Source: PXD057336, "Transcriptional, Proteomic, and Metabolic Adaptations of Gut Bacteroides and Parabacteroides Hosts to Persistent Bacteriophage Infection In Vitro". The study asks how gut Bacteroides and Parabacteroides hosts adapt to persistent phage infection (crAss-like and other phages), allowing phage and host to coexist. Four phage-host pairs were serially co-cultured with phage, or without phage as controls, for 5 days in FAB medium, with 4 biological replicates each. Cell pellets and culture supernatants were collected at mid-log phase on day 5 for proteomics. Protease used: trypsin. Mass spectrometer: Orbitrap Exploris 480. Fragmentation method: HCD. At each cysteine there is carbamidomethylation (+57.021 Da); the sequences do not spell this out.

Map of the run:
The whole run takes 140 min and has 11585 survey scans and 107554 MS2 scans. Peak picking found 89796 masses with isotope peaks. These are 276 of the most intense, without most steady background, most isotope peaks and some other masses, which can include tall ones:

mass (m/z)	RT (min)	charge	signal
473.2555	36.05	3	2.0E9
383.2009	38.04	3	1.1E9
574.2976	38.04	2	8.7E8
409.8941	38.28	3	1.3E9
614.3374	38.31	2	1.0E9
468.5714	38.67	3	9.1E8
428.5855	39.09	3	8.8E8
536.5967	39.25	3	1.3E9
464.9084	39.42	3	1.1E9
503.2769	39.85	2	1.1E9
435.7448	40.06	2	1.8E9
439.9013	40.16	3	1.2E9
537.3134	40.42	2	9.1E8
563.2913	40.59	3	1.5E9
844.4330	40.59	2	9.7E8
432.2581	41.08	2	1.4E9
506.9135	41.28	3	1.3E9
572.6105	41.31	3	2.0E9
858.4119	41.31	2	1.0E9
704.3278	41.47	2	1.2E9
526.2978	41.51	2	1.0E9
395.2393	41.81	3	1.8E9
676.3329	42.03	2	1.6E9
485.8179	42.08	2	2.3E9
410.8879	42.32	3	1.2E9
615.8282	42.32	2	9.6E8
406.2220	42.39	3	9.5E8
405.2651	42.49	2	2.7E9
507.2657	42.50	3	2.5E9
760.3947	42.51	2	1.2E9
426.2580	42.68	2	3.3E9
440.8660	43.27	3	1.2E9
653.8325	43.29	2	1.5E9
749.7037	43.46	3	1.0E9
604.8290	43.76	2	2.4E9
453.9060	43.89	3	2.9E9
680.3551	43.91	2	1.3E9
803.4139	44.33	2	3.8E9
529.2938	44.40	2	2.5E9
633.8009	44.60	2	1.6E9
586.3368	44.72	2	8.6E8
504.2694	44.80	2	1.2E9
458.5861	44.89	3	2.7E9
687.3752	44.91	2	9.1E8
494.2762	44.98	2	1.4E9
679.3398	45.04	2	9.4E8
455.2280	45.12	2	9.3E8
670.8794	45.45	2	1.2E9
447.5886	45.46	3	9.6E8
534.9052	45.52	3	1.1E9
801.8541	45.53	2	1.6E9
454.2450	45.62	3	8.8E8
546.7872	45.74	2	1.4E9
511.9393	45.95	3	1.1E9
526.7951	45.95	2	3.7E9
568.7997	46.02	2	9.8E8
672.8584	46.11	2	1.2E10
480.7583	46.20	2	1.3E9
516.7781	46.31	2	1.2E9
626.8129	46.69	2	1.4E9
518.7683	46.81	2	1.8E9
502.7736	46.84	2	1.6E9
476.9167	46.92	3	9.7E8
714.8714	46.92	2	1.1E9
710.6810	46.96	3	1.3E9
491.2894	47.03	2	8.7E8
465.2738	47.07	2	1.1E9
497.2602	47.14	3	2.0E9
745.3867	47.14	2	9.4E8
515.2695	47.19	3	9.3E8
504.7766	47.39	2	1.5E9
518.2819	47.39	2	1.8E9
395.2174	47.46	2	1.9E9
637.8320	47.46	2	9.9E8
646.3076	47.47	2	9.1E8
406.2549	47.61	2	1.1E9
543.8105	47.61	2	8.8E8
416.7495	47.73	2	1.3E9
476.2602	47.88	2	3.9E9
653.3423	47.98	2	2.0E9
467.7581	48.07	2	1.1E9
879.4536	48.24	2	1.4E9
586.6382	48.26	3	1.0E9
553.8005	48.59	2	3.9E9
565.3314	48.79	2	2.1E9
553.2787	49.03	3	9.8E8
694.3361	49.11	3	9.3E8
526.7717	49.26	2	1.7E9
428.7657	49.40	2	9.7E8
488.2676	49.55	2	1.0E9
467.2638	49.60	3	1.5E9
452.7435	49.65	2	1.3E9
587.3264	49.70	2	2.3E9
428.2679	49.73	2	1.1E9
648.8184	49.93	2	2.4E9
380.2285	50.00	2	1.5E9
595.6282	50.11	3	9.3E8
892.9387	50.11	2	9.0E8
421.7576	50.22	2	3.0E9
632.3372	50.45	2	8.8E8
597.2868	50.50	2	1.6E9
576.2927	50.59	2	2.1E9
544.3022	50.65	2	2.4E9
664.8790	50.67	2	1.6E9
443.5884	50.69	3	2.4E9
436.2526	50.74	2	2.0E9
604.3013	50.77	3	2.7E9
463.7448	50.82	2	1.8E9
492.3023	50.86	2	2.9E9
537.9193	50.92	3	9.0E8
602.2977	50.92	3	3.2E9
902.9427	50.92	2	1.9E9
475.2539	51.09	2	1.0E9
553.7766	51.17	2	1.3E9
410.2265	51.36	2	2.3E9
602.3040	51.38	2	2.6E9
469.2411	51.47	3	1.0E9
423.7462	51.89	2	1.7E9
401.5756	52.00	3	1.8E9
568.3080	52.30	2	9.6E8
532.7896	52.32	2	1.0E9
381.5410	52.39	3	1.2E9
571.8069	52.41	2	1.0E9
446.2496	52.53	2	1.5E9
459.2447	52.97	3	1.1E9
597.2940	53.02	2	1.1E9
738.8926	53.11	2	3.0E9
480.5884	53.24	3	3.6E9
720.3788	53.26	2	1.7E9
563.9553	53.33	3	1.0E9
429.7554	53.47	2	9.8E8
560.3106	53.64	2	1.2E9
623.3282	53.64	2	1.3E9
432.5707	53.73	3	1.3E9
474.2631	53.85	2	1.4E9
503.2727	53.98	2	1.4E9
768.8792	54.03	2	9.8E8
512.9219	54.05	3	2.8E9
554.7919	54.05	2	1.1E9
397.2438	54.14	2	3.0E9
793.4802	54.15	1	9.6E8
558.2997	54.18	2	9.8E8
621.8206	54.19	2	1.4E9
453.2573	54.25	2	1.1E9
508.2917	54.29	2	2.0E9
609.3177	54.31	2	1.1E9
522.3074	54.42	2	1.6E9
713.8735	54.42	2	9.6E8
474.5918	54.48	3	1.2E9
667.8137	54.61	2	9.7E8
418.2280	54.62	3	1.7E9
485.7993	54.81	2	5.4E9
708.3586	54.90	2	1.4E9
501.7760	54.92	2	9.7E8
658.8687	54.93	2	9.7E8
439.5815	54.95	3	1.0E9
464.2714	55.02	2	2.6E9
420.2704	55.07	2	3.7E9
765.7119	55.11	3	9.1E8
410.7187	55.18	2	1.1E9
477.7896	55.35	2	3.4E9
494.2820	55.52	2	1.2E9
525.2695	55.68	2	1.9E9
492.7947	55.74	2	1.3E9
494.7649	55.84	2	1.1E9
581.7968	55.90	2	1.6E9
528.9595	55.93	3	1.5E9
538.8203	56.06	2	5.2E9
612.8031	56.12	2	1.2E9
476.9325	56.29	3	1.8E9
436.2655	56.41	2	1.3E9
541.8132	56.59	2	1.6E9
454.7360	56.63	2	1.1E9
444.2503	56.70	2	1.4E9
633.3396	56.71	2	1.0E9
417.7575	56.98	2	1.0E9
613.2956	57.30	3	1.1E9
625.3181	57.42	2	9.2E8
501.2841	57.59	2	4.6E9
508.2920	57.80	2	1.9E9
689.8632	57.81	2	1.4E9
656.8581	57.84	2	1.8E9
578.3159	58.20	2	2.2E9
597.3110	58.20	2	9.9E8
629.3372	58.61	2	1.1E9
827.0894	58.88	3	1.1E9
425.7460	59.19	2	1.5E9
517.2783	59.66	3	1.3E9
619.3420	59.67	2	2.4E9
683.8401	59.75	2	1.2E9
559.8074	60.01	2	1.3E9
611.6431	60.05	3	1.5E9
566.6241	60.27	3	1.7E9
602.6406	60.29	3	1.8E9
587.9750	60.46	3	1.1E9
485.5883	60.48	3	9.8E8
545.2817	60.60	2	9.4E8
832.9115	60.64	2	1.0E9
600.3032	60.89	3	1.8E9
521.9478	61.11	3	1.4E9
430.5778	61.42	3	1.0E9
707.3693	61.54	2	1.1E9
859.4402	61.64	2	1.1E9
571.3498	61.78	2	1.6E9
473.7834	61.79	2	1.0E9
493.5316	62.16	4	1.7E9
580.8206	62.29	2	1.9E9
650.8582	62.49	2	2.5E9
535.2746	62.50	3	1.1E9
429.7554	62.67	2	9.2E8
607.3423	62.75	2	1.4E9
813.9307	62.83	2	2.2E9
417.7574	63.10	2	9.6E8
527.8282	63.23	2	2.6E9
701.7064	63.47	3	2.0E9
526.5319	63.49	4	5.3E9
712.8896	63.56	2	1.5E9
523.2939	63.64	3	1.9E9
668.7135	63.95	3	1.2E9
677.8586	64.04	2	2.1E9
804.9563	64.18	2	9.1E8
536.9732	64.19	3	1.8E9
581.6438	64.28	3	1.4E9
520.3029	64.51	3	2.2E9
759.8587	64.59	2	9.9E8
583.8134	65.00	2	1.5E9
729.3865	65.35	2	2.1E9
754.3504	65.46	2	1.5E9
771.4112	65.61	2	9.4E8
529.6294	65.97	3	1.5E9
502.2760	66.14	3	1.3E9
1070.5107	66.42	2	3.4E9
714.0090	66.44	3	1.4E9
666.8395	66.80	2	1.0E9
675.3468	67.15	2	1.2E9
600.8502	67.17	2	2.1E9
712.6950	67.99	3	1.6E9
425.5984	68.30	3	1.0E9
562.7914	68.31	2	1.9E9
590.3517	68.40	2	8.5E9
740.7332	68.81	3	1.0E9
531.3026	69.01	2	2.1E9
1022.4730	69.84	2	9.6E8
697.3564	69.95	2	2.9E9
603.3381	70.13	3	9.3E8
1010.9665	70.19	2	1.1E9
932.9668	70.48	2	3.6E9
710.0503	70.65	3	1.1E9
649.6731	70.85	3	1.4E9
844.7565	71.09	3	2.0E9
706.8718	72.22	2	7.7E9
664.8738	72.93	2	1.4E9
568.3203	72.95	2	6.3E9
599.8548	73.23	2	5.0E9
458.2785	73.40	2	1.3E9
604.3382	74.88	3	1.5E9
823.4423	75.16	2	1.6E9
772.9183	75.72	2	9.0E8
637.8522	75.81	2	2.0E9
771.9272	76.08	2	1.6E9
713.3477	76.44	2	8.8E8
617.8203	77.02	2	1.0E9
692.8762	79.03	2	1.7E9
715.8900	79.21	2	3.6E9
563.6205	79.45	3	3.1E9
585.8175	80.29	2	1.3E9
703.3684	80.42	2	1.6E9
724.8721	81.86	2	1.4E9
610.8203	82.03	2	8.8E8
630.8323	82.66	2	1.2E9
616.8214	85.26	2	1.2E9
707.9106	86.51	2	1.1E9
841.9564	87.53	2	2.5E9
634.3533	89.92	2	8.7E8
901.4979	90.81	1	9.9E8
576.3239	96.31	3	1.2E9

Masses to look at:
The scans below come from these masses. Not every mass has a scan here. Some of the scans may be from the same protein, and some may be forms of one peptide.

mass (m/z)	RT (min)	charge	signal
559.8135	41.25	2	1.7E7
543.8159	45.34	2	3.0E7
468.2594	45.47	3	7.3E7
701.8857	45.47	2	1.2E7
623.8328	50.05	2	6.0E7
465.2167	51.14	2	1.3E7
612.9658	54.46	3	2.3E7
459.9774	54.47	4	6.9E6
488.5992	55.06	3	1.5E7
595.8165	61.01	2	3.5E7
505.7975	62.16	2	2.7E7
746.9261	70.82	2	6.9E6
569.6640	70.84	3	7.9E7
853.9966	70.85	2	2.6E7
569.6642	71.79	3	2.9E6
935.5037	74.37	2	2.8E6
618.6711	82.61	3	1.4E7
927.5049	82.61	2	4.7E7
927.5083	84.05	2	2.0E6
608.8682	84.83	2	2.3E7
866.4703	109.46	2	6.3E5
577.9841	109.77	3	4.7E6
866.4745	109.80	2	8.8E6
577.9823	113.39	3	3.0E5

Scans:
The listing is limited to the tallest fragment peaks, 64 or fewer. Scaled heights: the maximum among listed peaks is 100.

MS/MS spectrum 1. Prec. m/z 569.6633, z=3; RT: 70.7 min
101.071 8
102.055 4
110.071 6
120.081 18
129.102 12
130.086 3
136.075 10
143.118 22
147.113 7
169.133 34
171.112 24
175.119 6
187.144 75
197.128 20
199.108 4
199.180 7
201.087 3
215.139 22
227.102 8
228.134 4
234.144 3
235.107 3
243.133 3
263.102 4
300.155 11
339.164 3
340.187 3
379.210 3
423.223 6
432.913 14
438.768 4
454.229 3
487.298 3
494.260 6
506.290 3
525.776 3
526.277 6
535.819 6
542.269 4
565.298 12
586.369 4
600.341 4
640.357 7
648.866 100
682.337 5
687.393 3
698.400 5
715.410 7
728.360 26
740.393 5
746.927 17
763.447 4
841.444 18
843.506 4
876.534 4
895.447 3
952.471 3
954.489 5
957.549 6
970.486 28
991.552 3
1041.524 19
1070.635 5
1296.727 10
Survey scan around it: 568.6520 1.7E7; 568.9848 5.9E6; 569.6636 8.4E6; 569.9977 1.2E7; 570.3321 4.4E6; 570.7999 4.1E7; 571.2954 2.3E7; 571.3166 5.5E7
Interpreted peaks:
ion	m/z
imm Q	101.071
imm E	102.055
y1	175.119
a2	187.144
b2-H2O	197.128
internal PE-CO	199.108
b2	215.139
internal PE	227.102
internal LN	228.134
internal EL	243.133
internal PEL	340.187
internal PVPE	423.223
internal PELN	454.229
y4	487.298
y9++	535.819
y5	586.369
y10++	600.341
y11-NH3++	640.357
y11++	648.866
y12++	698.400
y6	715.410
y13++	746.927
y7	843.506
y8	957.549
y9	1070.635
y11	1296.727
Likeliest peptide: TLPVPELNKEVQAIR
Probability: 0.99
Source protein: ATPase (DWX27_07530, A0A3E4KW68, Bacteroides intestinalis)

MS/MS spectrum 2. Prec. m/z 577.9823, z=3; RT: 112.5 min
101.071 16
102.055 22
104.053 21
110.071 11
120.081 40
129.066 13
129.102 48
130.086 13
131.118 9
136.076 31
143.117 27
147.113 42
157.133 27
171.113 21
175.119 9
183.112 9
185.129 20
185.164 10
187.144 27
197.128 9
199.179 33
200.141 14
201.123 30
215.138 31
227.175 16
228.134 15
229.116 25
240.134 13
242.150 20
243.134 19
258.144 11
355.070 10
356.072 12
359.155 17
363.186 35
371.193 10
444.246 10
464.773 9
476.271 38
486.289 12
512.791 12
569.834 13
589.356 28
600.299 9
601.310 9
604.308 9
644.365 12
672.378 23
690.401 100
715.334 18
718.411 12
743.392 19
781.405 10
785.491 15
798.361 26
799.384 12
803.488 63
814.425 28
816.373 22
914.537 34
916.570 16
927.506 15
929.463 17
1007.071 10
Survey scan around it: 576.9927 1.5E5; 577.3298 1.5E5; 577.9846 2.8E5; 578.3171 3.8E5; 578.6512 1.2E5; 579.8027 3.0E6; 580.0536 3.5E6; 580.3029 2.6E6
Interpreted peaks:
ion	m/z
imm Q	101.071
imm E	102.055
y1-H2O	129.102
y1-NH3	130.086
a2	143.117
y1	147.113
b2	171.113
b3-H2O	240.134
b3	258.144
internal GSDV	359.155
y3	363.186
y4	476.271
y5	589.356
b6	600.299
y6	690.401
b8-H2O	798.361
y7	803.488
b8	816.373
y8	916.570
b9	929.463
Likeliest peptide: IGSDVQDTLITILSEK
Probability: 0.99
Source protein: ATPase (DWX27_07530, A0A3E4KW68, Bacteroides intestinalis)

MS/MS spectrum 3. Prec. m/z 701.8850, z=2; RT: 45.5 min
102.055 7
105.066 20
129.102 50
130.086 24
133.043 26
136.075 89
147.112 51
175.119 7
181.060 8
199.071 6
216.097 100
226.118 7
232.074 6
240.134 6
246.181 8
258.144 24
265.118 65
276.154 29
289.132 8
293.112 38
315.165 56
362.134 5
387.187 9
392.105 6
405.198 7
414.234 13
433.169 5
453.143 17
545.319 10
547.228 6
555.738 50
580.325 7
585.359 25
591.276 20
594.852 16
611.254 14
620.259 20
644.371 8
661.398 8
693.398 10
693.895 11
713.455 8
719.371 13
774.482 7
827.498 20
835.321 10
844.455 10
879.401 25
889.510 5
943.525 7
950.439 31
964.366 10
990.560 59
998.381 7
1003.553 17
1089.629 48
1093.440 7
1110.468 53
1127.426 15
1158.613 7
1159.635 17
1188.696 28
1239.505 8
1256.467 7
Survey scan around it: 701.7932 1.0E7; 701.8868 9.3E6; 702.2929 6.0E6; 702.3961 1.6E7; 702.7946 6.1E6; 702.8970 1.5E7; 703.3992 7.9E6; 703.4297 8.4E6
Interpreted peaks:
ion	m/z
y1	175.119
b2-H2O	226.118
y11++	580.325
y12++	644.371
y6	661.398
y7	774.482
y8	889.510
y9	1003.553
y11	1159.635
Likeliest peptide: DKGVNDLSSALKR
Probability: 0.90
Source protein: ATPase (DWX27_07530, A0A3E4KW68, Bacteroides intestinalis)
Probably co-isolated: SQVVYNKPELVK/2 at m/z 702.40, with y1 147.112, b2 216.097, y2 246.181, b3 315.165, b4 414.234, y5 585.359, y6 713.455, y7 827.498, y8 990.560, y9 1089.629, b10 1158.613, y10 1188.696

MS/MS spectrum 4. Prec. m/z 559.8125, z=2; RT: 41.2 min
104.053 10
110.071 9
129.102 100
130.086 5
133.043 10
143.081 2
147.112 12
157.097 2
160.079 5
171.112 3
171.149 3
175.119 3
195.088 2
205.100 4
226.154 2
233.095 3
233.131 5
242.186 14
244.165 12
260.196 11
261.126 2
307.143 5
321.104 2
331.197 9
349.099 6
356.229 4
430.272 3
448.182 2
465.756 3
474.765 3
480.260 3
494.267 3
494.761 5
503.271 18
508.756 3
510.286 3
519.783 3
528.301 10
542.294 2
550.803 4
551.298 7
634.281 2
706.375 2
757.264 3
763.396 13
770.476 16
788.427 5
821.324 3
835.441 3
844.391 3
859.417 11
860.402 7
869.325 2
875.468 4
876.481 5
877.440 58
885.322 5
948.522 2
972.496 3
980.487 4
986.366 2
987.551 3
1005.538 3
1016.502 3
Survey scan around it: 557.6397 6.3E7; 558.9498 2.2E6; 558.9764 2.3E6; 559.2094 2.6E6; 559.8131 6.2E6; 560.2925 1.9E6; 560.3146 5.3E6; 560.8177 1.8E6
Interpreted peaks:
ion	m/z
y1-H2O	129.102
y1-NH3	130.086
y1	147.112
y2-H2O	226.154
b2	242.186
y2	244.165
y3	331.197
b3	356.229
internal NGFE	448.182
y9-H2O++	494.267
y9-NH3++	494.761
y9++	503.271
prec-H2O++	550.803
prec-NH3++	551.298
y6	706.375
y7	763.396
b7	788.427
b8	875.468
y8	877.440
y9	1005.538
Likeliest peptide: LKNGFEVSPK
Probability: 0.99
Source protein: ATPase (DWX27_07530, A0A3E4KW68, Bacteroides intestinalis)

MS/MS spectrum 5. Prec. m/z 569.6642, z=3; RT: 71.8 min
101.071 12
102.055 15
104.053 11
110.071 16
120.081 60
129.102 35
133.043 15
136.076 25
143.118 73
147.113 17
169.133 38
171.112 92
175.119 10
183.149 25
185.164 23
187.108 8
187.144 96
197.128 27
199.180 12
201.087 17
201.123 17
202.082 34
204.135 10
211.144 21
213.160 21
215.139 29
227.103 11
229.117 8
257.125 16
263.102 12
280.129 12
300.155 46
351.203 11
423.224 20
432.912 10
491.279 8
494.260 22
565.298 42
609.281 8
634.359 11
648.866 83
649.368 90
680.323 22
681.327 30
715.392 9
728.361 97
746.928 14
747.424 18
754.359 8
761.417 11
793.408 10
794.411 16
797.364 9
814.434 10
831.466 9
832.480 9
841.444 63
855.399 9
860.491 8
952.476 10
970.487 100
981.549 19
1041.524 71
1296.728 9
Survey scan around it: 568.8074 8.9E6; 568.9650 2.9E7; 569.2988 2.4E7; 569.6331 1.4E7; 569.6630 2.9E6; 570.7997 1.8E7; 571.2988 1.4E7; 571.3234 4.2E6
Same precursor as scan 1. The peaks in common include that scan's b2, y1, y11, y11++ and y13++.
Interpreted peaks:
ion	m/z
imm Q	101.071
imm E	102.055
y1	175.119
a2	187.144
b2-H2O	197.128
b2	215.139
y11++	648.866
y11++ isotope	649.368
y13++	746.928
y13++ isotope	747.424
y11	1296.728
Likeliest peptide: TLPVPELNKEVQAIR
Probability: 0.60
Source protein: ATPase (DWX27_07530, A0A3E4KW68, Bacteroides intestinalis), if the peptide is right
Probably co-isolated: EDLLKGNAAIAEEFGK/3 at m/z 568.96, with y1 147.113, y2 204.135, y3 351.203, y6 680.323, y7 793.408, b8 841.444

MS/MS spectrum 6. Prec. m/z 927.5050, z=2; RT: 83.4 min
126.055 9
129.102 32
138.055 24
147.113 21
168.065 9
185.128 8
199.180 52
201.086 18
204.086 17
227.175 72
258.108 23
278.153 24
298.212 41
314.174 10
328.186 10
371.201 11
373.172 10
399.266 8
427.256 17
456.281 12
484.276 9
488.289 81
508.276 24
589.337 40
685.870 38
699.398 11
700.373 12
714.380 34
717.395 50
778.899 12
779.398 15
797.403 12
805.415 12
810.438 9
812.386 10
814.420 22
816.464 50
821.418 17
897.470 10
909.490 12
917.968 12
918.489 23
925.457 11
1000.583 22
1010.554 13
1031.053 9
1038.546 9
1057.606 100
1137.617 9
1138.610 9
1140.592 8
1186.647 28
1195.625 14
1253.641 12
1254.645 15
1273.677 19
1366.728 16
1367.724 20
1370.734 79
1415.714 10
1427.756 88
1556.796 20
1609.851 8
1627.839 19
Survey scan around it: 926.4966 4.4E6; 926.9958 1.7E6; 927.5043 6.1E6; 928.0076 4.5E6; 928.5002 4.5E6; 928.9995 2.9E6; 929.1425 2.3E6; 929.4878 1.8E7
Interpreted peaks:
ion	m/z
y1-H2O	129.102
y1	147.113
internal LA	185.128
a2	199.180
internal AE	201.086
b2	227.175
internal AEG	258.108
y2	278.153
b3	298.212
b4	427.256
a5	456.281
b5	484.276
y4	488.289
y5	589.337
y13++	685.870
y6-NH3	700.373
y14++	714.380
y6	717.395
y15++	778.899
b8-H2O	779.398
b8	797.403
y16-H2O++	805.415
y16++	814.420
y7	816.464
a10	897.470
b10	925.457
y9	1000.583
a11	1010.554
b11	1038.546
y10	1057.606
b12	1137.617
y11	1186.647
y12	1273.677
b14	1366.728
b14 isotope	1367.724
y13	1370.734
y14	1427.756
y15	1556.796
y16	1627.839
Likeliest peptide: LLAEGPSEGALVQTPIMK
Probability: 0.99
Source protein: ATPase (DWX27_07530, A0A3E4KW68, Bacteroides intestinalis)

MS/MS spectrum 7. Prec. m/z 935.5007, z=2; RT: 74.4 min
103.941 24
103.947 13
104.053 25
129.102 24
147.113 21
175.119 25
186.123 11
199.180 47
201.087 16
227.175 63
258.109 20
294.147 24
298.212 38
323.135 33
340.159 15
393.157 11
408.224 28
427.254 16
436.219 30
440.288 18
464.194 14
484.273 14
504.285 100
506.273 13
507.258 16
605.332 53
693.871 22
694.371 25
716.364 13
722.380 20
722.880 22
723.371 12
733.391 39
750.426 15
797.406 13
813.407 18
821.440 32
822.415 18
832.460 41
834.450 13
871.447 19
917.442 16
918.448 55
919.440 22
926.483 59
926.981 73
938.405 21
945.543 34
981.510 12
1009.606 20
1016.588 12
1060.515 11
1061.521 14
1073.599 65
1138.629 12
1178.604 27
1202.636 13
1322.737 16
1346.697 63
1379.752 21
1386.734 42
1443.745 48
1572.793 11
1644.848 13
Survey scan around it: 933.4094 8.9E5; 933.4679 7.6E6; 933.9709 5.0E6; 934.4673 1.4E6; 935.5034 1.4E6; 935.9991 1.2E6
Relative to scan 6, the neutral mass is about 15.99 Da heavier. Recurring here: scan 6's b2, b3, b4, b5, b8 and y1. Moved by the same mass: scan 6's y2 to 294.147, y4 to 504.285, y5 to 605.332, y6 to 733.391, y7 to 832.460.
Interpreted peaks:
ion	m/z
imm M	104.053
y1-H2O	129.102
y1	147.113
a2	199.180
internal AE	201.087
b2	227.175
internal AEG	258.109
y2	294.147
b3	298.212
b4	427.254
y4-CH4SO	440.288
b5	484.273
y4	504.285
y5	605.332
y13++	693.871
y13++ isotope	694.371
y6-NH3	716.364
y14++	722.380
y14++ isotope	722.880
y6	733.391
b8	797.406
y16-H2O++	813.407
y16++	822.415
y7	832.460
prec-NH3++	926.981
y8	945.543
y10-CH4SO	1009.606
y9	1016.588
y10	1073.599
y11	1202.636
y13-CH4SO	1322.737
y14-CH4SO	1379.752
y13	1386.734
y14	1443.745
y15	1572.793
Likeliest peptide: LLAEGPSEGALVQTPIM(+15.99)K
Probability: 0.99
Source protein: ATPase (DWX27_07530, A0A3E4KW68, Bacteroides intestinalis)

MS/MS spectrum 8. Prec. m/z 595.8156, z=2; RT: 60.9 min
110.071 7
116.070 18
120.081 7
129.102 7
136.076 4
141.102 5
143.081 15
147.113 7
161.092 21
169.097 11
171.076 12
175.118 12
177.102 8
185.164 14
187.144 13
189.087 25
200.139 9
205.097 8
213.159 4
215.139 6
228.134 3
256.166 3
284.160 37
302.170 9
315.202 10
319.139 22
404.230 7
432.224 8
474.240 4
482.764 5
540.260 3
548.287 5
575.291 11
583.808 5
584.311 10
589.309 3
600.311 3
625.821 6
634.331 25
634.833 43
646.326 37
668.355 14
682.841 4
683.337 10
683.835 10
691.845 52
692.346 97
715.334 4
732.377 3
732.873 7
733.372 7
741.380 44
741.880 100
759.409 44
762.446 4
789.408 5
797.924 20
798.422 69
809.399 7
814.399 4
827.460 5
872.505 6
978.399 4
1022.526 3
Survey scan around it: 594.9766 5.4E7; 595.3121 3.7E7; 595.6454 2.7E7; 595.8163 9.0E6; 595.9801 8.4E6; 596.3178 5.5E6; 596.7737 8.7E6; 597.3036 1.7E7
Interpreted peaks:
ion	m/z
imm F	120.081
y1	175.118
a2	177.102
b2	205.097
b3	319.139
a4	404.230
b4	432.224
y4	474.240
y5	575.291
y6	646.326
y7	759.409
Likeliest peptide: GFNIIATANNR
Probability: 0.99
Source protein: ATPase (DWX27_07530, A0A3E4KW68, Bacteroides intestinalis)

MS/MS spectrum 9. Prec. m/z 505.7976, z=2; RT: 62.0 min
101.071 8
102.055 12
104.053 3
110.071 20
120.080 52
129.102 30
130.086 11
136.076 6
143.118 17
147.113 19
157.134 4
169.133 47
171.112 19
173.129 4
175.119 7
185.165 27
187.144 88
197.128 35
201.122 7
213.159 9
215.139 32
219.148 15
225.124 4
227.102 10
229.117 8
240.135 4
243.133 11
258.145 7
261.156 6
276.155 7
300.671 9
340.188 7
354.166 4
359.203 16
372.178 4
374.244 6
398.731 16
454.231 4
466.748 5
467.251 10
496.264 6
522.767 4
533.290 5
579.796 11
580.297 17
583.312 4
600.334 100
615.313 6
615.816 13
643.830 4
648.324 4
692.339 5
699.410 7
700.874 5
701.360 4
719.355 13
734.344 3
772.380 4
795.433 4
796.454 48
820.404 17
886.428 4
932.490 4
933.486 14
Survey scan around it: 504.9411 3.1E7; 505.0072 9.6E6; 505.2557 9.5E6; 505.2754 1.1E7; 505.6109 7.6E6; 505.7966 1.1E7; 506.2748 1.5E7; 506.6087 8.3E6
Against scan 1, this peptide measures about 696.39 Da lighter. Shared peaks include scan 1's b2. Shifted by that mass, divided by the ion's charge: that scan's y8 to 261.156 (y2 here), y11 to 600.334 (y5 here), y11++ to 300.671 (y5++ here), y13++ to 398.731 (y7++ here).
Interpreted peaks:
ion	m/z
imm E	102.055
y1-H2O	129.102
y1-NH3	130.086
y1	147.113
a2	187.144
b2-H2O	197.128
b2	215.139
internal EL-H2O	225.124
internal PE	227.102
internal EL	243.133
y2	261.156
y5++	300.671
internal PEL	340.188
y7++	398.731
internal PELN	454.231
y5-NH3	583.312
y5	600.334
y7	796.454
Likeliest peptide: TLPVPELNK
Probability: 0.99
Source protein: ATPase (DWX27_07530, A0A3E4KW68, Bacteroides intestinalis)
Probably co-isolated: IVELELTADEKEK/3 at m/z 506.27, with b2 213.159, y2 276.155, y4 533.290, y6 719.355, y7 820.404, y8 933.486

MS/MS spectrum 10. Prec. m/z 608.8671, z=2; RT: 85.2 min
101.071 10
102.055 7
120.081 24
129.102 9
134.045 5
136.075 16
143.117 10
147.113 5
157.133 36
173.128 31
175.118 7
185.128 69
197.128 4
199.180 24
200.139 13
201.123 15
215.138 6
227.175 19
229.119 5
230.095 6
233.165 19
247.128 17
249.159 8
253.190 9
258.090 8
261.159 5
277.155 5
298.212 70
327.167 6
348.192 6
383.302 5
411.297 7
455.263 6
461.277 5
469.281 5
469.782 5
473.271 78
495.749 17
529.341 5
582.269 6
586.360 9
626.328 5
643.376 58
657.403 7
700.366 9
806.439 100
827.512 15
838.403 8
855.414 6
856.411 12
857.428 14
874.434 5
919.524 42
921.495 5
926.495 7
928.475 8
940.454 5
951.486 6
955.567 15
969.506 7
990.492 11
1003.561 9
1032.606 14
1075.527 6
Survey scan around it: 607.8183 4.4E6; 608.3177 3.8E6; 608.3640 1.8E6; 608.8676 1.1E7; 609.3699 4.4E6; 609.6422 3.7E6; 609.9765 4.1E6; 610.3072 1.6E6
Interpreted peaks:
ion	m/z
y1-H2O	129.102
imm Y	136.075
y1	147.113
a2	157.133
b2	185.128
internal LL-CO	199.180
y2-H2O	200.139
y2-NH3	201.123
internal LL	227.175
internal LY-CO	249.159
internal LY	277.155
b3	298.212
internal PGTA	327.167
a4	383.302
b4	411.297
y5-H2O	455.263
y5	473.271
y6	586.360
y7	643.376
y8	806.439
y9	919.524
y10	1032.606
Likeliest peptide: ALLLYGLPGTAK
Probability: 0.99
Source protein: ATPase (DWX27_07530, A0A3E4KW68, Bacteroides intestinalis)

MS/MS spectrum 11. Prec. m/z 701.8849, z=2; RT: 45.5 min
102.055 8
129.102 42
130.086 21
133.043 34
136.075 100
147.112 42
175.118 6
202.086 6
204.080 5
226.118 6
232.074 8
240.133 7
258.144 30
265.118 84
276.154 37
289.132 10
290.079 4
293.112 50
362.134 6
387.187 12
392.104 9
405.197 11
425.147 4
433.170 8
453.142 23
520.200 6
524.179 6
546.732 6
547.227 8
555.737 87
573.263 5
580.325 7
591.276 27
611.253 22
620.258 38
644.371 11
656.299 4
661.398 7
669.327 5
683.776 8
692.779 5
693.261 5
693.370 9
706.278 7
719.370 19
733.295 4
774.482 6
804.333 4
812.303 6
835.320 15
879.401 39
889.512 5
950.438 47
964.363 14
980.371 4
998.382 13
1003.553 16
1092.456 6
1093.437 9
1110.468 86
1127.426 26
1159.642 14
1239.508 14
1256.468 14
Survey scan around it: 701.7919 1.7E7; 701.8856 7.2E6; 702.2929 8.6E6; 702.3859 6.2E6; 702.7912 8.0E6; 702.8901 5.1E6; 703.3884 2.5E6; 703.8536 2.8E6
The same precursor as scan 3 and at about the same time. Shared peaks include that scan's y1, y6, y7, y8, y9, y11, y11++ and y12++.
Interpreted peaks:
ion	m/z
y1	175.118
b2-H2O	226.118
y11++	580.325
y12++	644.371
y6	661.398
prec-NH3++	693.370
y7	774.482
y8	889.512
y9	1003.553
y11	1159.642
Likeliest peptide: DKGVNDLSSALKR
Probability: 0.90
Source protein: ATPase (DWX27_07530, A0A3E4KW68, Bacteroides intestinalis)

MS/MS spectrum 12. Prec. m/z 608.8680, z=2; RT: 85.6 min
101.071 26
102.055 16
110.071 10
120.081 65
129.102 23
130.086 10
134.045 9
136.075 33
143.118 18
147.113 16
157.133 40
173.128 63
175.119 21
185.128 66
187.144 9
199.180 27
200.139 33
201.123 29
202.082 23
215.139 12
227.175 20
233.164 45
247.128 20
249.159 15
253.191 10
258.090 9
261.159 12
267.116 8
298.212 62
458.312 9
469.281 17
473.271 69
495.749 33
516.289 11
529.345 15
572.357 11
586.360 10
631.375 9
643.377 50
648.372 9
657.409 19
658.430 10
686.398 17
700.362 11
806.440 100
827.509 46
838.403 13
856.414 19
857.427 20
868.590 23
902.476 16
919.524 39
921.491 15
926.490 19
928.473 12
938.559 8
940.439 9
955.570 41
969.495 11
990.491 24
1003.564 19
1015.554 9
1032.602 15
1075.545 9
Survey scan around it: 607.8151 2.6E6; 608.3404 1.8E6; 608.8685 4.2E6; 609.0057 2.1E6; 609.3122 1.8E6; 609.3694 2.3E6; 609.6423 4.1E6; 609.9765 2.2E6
The same precursor as scan 10 and at about the same time. The peaks in common include scan 10's b3, y1, y5, y6, y7, y8, y9 and y10.
Interpreted peaks:
ion	m/z
y1-H2O	129.102
y1-NH3	130.086
imm Y	136.075
y1	147.113
a2	157.133
b2	185.128
y2-H2O	200.139
y2-NH3	201.123
b3	298.212
y5	473.271
y6	586.360
b6	631.375
y7	643.377
y8	806.440
y9	919.524
y10	1032.602
Likeliest peptide: ALLLYGLPGTAK
Probability: 0.99
Source protein: ATPase (DWX27_07530, A0A3E4KW68, Bacteroides intestinalis)

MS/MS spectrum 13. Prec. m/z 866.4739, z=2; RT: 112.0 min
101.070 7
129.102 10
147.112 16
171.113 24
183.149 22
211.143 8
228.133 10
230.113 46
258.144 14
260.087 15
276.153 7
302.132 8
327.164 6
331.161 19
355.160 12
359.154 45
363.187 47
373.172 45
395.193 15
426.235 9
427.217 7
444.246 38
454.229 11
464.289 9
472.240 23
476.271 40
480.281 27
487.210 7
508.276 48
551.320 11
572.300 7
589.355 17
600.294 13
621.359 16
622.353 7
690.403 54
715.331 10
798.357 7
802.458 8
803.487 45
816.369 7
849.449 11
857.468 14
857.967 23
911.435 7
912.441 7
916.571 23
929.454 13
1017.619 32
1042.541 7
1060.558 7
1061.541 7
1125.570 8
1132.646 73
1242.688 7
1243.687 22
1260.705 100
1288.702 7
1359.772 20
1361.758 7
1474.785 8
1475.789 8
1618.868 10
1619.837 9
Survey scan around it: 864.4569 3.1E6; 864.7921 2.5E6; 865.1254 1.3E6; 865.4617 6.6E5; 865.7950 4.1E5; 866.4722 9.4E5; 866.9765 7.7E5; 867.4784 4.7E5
The same neutral mass as scan 2, at another charge and at about the same time. Recurring here: scan 2's b9, y1, y3, y4, y5, y6, y7 and y8.
Interpreted peaks:
ion	m/z
imm Q	101.070
y1-H2O	129.102
y1	147.112
b2	171.113
internal VQ	228.133
b3	258.144
internal GSD	260.087
y2	276.153
internal SDV	302.132
b4-H2O	355.160
internal GSDV	359.154
y3	363.187
b4	373.172
a5	444.246
b5-H2O	454.229
b5	472.240
y4	476.271
a6	572.300
y5	589.355
b6	600.294
y6	690.403
b7	715.331
b8-H2O	798.357
y7	803.487
b8	816.369
prec-H2O++	857.468
prec-H2O++ isotope	857.967
y8	916.571
b9	929.454
y9	1017.619
b10	1042.541
b11-H2O	1125.570
y10	1132.646
y11-H2O	1242.688
y11-NH3	1243.687
y11	1260.705
y12	1359.772
Likeliest peptide: IGSDVQDTLITILSEK
Probability: 0.99
Source protein: ATPase (DWX27_07530, A0A3E4KW68, Bacteroides intestinalis)

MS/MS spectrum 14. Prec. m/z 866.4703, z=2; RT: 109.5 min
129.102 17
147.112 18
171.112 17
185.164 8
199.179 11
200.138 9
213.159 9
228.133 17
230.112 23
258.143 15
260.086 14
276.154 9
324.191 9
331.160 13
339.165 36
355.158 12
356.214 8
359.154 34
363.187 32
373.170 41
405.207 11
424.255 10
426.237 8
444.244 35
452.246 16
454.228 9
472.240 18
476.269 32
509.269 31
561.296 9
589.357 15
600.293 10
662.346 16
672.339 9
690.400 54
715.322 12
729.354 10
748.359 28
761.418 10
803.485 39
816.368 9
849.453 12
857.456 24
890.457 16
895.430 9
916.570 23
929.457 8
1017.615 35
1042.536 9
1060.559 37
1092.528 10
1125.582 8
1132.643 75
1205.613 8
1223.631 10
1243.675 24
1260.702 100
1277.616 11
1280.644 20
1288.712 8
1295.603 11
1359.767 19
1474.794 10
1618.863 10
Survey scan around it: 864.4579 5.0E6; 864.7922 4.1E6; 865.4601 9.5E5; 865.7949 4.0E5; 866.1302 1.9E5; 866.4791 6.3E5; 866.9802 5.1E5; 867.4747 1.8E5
The same neutral mass as scan 2, at another charge, but 3 min earlier. Shared peaks include scan 2's b9, y1, y3, y4, y5, y6, y7 and y8.
Interpreted peaks:
ion	m/z
y1-H2O	129.102
y1	147.112
b2	171.112
internal VQ-CO	200.138
internal VQ	228.133
b3	258.143
internal GSD	260.086
y2	276.154
b4-H2O	355.158
internal GSDV	359.154
y3	363.187
b4	373.170
a5	444.244
b5-H2O	454.228
b5	472.240
y4	476.269
y5	589.357
b6	600.293
y6	690.400
b7	715.322
y7	803.485
b8	816.368
prec-H2O++	857.456
y8	916.570
b9	929.457
y9	1017.615
b10	1042.536
b11-H2O	1125.582
y10	1132.643
y11-NH3	1243.675
y11	1260.702
y12	1359.767
y13	1474.794
y15	1618.863
Likeliest peptide: IGSDVQDTLITILSEK
Probability: 0.99
Source protein: ATPase (DWX27_07530, A0A3E4KW68, Bacteroides intestinalis)

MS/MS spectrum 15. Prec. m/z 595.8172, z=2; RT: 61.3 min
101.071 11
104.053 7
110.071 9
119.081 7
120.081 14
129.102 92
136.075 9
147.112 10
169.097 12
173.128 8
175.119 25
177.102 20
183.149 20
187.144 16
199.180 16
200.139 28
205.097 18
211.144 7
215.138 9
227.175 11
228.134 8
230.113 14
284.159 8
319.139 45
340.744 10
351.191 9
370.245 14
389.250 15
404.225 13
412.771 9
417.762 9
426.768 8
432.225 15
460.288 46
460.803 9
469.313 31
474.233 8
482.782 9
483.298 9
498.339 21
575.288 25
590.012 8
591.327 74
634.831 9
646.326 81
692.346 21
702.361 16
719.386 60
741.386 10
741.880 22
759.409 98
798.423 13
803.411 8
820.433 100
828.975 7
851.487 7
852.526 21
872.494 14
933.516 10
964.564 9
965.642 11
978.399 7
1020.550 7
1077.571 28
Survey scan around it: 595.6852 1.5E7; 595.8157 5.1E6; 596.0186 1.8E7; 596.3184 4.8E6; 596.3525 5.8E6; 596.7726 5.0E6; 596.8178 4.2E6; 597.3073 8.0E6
Same precursor as scan 8 and at about the same time. The peaks in common include scan 8's b2, b3, b4, y1, y5, y6 and y7.
Interpreted peaks:
ion	m/z
imm F	120.081
y1	175.119
a2	177.102
b2	205.097
b3	319.139
a4	404.225
b4	432.225
y5	575.288
y6	646.326
y7	759.409
y8	872.494
Likeliest peptide: GFNIIATANNR
Probability: 0.99
Source protein: ATPase (DWX27_07530, A0A3E4KW68, Bacteroides intestinalis)
Probably co-isolated: KGLAKPIGSITQMATIR/3 at m/z 595.68, with b4 370.245, y3 389.250, y4 460.288, b5 498.339, y5 591.327, y6 719.386, y7 820.433, b9 852.526, y8 933.516, y9 1020.550, y10 1077.571

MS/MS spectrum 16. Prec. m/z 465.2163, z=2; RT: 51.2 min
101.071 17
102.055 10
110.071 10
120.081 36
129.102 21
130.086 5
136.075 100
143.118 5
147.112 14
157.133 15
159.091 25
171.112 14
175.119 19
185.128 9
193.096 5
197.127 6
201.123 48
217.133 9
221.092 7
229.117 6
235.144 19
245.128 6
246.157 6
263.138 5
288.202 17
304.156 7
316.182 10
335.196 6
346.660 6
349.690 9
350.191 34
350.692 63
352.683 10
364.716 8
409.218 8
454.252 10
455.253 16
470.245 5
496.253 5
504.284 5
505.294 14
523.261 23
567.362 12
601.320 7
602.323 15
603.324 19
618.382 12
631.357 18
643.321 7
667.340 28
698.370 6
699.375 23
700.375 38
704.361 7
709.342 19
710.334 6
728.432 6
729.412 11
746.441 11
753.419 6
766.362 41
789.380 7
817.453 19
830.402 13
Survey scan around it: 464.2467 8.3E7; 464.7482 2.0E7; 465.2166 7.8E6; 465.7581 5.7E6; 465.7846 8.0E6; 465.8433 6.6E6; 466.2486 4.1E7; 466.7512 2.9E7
Interpreted peaks:
ion	m/z
imm Y	136.075
imm W	159.091
y1	175.119
a2	193.096
b2	221.092
y2	246.157
y5-NH3++	346.660
y3	409.218
y4	523.261
y5	709.342
y6	766.362
Likeliest peptide: YGWNYAR
Probability: 0.99
Source protein: ATPase (DWX27_07530, A0A3E4KW68, Bacteroides intestinalis)

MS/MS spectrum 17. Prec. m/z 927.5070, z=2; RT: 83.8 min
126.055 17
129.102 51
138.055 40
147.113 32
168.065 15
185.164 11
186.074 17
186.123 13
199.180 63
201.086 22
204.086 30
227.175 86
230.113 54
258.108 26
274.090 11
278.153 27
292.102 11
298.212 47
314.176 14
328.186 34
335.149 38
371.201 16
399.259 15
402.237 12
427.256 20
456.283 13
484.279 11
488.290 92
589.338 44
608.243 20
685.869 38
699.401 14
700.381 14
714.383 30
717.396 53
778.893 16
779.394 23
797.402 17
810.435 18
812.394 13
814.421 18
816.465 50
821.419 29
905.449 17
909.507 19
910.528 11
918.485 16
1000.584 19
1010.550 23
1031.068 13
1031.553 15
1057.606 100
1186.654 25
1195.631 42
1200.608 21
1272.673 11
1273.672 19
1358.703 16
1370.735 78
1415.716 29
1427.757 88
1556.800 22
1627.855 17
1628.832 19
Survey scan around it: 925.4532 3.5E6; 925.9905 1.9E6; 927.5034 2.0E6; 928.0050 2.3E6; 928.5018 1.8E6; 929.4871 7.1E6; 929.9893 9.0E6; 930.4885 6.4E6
Same precursor as scan 6 and at about the same time. Recurring here: that scan's y11, y12, y13, y13++, y14, y14++, y15 and y16++.
Interpreted peaks:
ion	m/z
y1-H2O	129.102
y1	147.113
a2	199.180
internal AE	201.086
b2	227.175
internal QT	230.113
internal AEG	258.108
y2	278.153
b3	298.212
a4	399.259
b4	427.256
a5	456.283
b5	484.279
y4	488.290
y5	589.338
y13++	685.869
y14++	714.383
y6	717.396
b8-H2O	779.394
b8	797.402
y16++	814.421
y7	816.465
y9	1000.584
y10	1057.606
y11	1186.654
y12	1273.672
y13	1370.735
y14	1427.757
y15	1556.800
Likeliest peptide: LLAEGPSEGALVQTPIMK
Probability: 0.99
Source protein: ATPase (DWX27_07530, A0A3E4KW68, Bacteroides intestinalis)

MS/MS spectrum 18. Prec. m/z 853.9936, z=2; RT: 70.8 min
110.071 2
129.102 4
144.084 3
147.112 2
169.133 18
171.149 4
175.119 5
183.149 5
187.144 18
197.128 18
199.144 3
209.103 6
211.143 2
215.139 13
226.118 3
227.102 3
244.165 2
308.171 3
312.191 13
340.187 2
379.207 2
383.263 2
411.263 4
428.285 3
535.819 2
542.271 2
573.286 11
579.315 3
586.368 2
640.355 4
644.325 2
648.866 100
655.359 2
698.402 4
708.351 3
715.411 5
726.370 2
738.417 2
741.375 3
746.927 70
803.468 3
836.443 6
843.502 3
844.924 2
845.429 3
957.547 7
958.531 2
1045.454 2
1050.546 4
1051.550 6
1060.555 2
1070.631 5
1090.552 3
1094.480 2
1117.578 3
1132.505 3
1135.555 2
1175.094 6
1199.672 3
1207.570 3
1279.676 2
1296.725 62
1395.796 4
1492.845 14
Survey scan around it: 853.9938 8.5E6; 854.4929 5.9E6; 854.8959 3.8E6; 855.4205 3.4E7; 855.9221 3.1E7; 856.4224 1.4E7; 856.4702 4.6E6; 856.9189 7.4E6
Same neutral mass as scan 1, in a different charge state and at about the same time. Shared peaks include that scan's y7, y8, y9, y9++, y11, y11++, y12++ and y13++.
Interpreted peaks:
ion	m/z
y1	175.119
internal LP-CO	183.149
a2	187.144
b2-H2O	197.128
internal LP	211.143
b2	215.139
internal PE	227.102
b3	312.191
internal PEL	340.187
a4	383.263
b4	411.263
y9++	535.819
y5	586.368
y11-NH3++	640.355
y11++	648.866
y12++	698.402
y6	715.411
y13-NH3++	738.417
y13++	746.927
y14++	803.468
y7	843.502
y8	957.547
y9	1070.631
y10	1199.672
y11	1296.725
y12	1395.796
y13	1492.845
Likeliest peptide: TLPVPELNKEVQAIR
Probability: 0.99
Source protein: ATPase (DWX27_07530, A0A3E4KW68, Bacteroides intestinalis)

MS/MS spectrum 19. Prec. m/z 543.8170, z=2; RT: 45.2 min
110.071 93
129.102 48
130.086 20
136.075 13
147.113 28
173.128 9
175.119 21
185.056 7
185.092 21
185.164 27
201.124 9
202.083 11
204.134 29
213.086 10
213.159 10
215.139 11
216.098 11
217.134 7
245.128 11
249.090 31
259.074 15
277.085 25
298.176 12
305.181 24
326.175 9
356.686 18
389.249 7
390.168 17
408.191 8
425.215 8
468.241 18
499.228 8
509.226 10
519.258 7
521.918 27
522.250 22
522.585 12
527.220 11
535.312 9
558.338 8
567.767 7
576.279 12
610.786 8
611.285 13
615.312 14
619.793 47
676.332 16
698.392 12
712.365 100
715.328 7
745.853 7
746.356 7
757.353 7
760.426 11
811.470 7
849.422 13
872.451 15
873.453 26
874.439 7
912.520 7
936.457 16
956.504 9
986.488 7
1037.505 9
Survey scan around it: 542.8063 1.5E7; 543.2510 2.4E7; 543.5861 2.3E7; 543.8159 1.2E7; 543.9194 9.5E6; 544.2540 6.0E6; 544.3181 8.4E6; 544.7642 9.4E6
Interpreted peaks:
ion	m/z
y1	175.119
y3	389.249
prec-NH3++	535.312
b6	698.392
y6	760.426
b7	811.470
b8	912.520
y8-NH3	956.504
Likeliest peptide: IGRIEELTR
Probability: 0.90
Source protein: ATPase (DWX27_07530, A0A3E4KW68, Bacteroides intestinalis)
Probably co-isolated: M(+15.99)EISNTSHPFYTGK/3 at m/z 543.25, with y1 147.113, y2 204.134, b2 277.085, y3 305.181, b3 390.168, y5 615.312, y6 712.365, y8 936.457, y9 1037.505

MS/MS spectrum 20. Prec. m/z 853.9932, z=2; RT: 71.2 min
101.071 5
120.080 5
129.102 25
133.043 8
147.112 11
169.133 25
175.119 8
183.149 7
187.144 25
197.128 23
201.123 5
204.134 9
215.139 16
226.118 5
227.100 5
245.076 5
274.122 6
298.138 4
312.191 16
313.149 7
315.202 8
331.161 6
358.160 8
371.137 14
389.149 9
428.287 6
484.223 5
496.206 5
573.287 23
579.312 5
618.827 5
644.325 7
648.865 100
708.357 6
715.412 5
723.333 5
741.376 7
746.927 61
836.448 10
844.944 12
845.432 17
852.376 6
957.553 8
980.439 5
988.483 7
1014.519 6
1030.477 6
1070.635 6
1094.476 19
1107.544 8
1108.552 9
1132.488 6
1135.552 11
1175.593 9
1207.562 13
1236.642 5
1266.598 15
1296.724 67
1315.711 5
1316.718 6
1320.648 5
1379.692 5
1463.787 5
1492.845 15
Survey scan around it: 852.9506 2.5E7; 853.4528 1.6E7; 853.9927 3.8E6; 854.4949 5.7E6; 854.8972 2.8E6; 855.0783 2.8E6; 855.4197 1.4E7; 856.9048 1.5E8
The same precursor as scan 18 and at about the same time. The peaks in common include that scan's y1, y6, y8, y9, y11, y11++, y13 and y13++.
Interpreted peaks:
ion	m/z
imm Q	101.071
y1	175.119
a2	187.144
b2-H2O	197.128
b2	215.139
internal PE	227.100
b3	312.191
y11++	648.865
y6	715.412
y13++	746.927
y8	957.553
y9	1070.635
y11	1296.724
y13	1492.845
Likeliest peptide: TLPVPELNKEVQAIR
Probability: 0.99
Source protein: ATPase (DWX27_07530, A0A3E4KW68, Bacteroides intestinalis)
Probably co-isolated: EVCLLNQENIM(+15.99)DSK/2 at m/z 854.89, with y1 147.112, b3 389.149, y4 496.206, y6 723.333, y7 852.376, y8 980.439, y9 1094.476, y10 1207.562, y11 1320.648

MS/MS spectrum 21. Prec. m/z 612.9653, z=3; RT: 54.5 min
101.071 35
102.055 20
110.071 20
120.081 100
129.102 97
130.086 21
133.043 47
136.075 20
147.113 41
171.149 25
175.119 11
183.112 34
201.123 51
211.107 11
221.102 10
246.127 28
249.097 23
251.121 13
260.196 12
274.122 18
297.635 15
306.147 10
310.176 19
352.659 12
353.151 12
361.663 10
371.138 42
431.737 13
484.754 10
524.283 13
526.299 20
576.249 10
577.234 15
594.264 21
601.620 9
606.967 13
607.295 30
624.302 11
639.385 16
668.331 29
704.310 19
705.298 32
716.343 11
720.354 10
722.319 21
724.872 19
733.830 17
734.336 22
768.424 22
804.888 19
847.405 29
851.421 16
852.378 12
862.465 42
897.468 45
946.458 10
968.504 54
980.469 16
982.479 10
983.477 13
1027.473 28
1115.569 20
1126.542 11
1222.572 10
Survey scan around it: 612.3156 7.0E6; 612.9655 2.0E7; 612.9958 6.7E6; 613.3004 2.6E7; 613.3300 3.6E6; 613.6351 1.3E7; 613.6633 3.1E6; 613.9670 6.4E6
Interpreted peaks:
ion	m/z
a1	101.071
imm E	102.055
imm H	110.071
imm F	120.081
y1-H2O	129.102
y1-NH3	130.086
y1	147.113
b2-NH3	249.097
y2	260.196
b5++	297.635
b6-H2O++	352.659
b6-NH3++	353.151
b6++	361.663
y8++	484.754
y4	526.299
b5-H2O	576.249
b5-NH3	577.234
b5	594.264
prec-H2O+++	606.967
prec-NH3+++	607.295
y5	639.385
b6-H2O	704.310
b6-NH3	705.298
b6	722.319
y6	768.424
y7	897.468
y8	968.504
y9	1115.569
Likeliest peptide: QHAEQQFAEELHELK
Probability: 0.99
Source protein: ATPase (DWX27_07530, A0A3E4KW68, Bacteroides intestinalis)

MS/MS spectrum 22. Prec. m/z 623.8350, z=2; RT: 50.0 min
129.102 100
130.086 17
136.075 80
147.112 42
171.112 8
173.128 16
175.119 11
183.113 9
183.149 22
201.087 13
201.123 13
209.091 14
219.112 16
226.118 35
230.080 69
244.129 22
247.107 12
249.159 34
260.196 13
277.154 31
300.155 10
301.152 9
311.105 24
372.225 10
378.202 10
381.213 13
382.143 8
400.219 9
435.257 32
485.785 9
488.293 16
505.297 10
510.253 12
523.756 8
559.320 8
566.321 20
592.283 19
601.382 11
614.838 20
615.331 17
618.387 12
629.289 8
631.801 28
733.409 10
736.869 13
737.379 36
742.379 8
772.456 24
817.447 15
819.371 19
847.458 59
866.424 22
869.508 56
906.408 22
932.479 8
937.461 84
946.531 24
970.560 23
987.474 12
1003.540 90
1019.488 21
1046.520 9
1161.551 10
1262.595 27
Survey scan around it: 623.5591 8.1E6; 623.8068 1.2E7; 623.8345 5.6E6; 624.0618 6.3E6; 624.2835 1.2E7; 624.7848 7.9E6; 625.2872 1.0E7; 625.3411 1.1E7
Compared with scan 11, this peptide measures about 156.10 Da lighter. Moved by the same mass: scan 11's y6 to 505.297 (y5 here), y7 to 618.387 (y6 here), y8 to 733.409 (y7 here), y9 to 847.458 (y8 here), y11 to 1003.540 (y10 here).
Interpreted peaks:
ion	m/z
y1-H2O	129.102
y1-NH3	130.086
y1	147.112
b2-H2O	226.118
b2	244.129
y2	260.196
b3	301.152
a4	372.225
b4	400.219
y5	505.297
y11++	566.321
prec-H2O++	614.838
prec-NH3++	615.331
y6	618.387
b6	629.289
y7	733.409
b7	742.379
y8	847.458
y9	946.531
b10	987.474
y10	1003.540
Likeliest peptide: DKGVNDLSSALK
Probability: 0.99
Source protein: ATPase (DWX27_07530, A0A3E4KW68, Bacteroides intestinalis)
Probably co-isolated: LSAAGRGEYNPITDNDSELGKQR/4 at m/z 623.56, with y1 175.119, b2 201.123, y4 488.293, y5 601.382, y7 817.447, y8 932.479, b10 1019.488, y9 1046.520, y10 1161.551, y11 1262.595

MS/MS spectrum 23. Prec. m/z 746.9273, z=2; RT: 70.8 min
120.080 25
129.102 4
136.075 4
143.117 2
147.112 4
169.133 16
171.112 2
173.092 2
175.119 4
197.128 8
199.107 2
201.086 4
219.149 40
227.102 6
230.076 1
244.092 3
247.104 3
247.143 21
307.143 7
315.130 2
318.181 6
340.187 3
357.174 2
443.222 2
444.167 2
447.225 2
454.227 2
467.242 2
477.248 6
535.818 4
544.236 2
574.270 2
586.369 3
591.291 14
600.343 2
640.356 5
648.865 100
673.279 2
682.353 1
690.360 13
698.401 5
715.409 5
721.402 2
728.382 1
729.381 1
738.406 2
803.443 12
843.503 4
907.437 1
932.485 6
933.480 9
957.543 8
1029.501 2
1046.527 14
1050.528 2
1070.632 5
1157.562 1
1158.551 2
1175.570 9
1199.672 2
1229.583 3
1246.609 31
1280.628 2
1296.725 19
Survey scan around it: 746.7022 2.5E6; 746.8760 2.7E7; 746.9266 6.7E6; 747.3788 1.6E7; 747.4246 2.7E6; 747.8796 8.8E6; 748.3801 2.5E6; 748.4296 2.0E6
Against scan 1, this peptide measures about 214.13 Da lighter. The two peak together, so the shorter may have broken off the longer in the ion source. Shared peaks include that scan's y7, y8, y9, y9++, y10++, y11, y11++ and y12++.
Interpreted peaks:
ion	m/z
a2	169.133
y1	175.119
b2	197.128
internal PEL	340.187
internal ELN	357.174
internal PELN	454.227
y9++	535.818
y5	586.369
y10++	600.343
y11-NH3++	640.356
y11++	648.865
y12++	698.401
y6	715.409
prec-NH3++	738.406
y7	843.503
y8	957.543
y9	1070.632
y10	1199.672
y11	1296.725
Likeliest peptide: PVPELNKEVQAIR
Probability: 0.99
Source protein: ATPase (DWX27_07530, A0A3E4KW68, Bacteroides intestinalis)

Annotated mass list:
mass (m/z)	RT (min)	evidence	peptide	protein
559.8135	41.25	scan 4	LKNGFEVSPK	ATPase (A0A3E4KW68)
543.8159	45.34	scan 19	IGRIEELTR	ATPase (A0A3E4KW68)
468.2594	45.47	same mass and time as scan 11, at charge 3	DKGVNDLSSALKR	ATPase (A0A3E4KW68)
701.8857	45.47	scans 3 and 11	DKGVNDLSSALKR	ATPase (A0A3E4KW68)
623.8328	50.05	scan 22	DKGVNDLSSALK	ATPase (A0A3E4KW68)
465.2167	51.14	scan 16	YGWNYAR	ATPase (A0A3E4KW68)
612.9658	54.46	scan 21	QHAEQQFAEELHELK	ATPase (A0A3E4KW68)
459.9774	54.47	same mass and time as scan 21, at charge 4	QHAEQQFAEELHELK	ATPase (A0A3E4KW68)
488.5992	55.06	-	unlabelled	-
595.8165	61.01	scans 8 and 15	GFNIIATANNR	ATPase (A0A3E4KW68)
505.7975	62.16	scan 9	TLPVPELNK	ATPase (A0A3E4KW68)
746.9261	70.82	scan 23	PVPELNKEVQAIR	ATPase (A0A3E4KW68)
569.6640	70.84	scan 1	TLPVPELNKEVQAIR	ATPase (A0A3E4KW68)
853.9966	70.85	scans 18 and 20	TLPVPELNKEVQAIR	ATPase (A0A3E4KW68)
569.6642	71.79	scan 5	TLPVPELNKEVQAIR (uncertain)	ATPase (A0A3E4KW68), if the peptide is right
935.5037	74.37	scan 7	LLAEGPSEGALVQTPIM(+15.99)K	ATPase (A0A3E4KW68)
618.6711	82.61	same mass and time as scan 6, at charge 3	LLAEGPSEGALVQTPIMK	ATPase (A0A3E4KW68)
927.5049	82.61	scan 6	LLAEGPSEGALVQTPIMK	ATPase (A0A3E4KW68)
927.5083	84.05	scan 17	LLAEGPSEGALVQTPIMK	ATPase (A0A3E4KW68)
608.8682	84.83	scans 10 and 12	ALLLYGLPGTAK	ATPase (A0A3E4KW68)
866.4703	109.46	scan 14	IGSDVQDTLITILSEK	ATPase (A0A3E4KW68)
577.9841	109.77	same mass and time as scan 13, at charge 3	IGSDVQDTLITILSEK	ATPase (A0A3E4KW68)
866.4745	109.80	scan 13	IGSDVQDTLITILSEK	ATPase (A0A3E4KW68)
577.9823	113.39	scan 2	IGSDVQDTLITILSEK	ATPase (A0A3E4KW68)

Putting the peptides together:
- Scans 1, 2, 3, 4, 6, 7, 8, 9, 10, 11, 12, 13, 14, 15, 16, 17, 18, 19, 20, 21, 22 and 23: 13 peptides of ATPase (DWX27_07530, A0A3E4KW68, Bacteroides intestinalis). These scans cover residues 7-21, 48-57, 77-88, 120-144 and 151-214 of its 359 residues. Scan 5 may belong here too.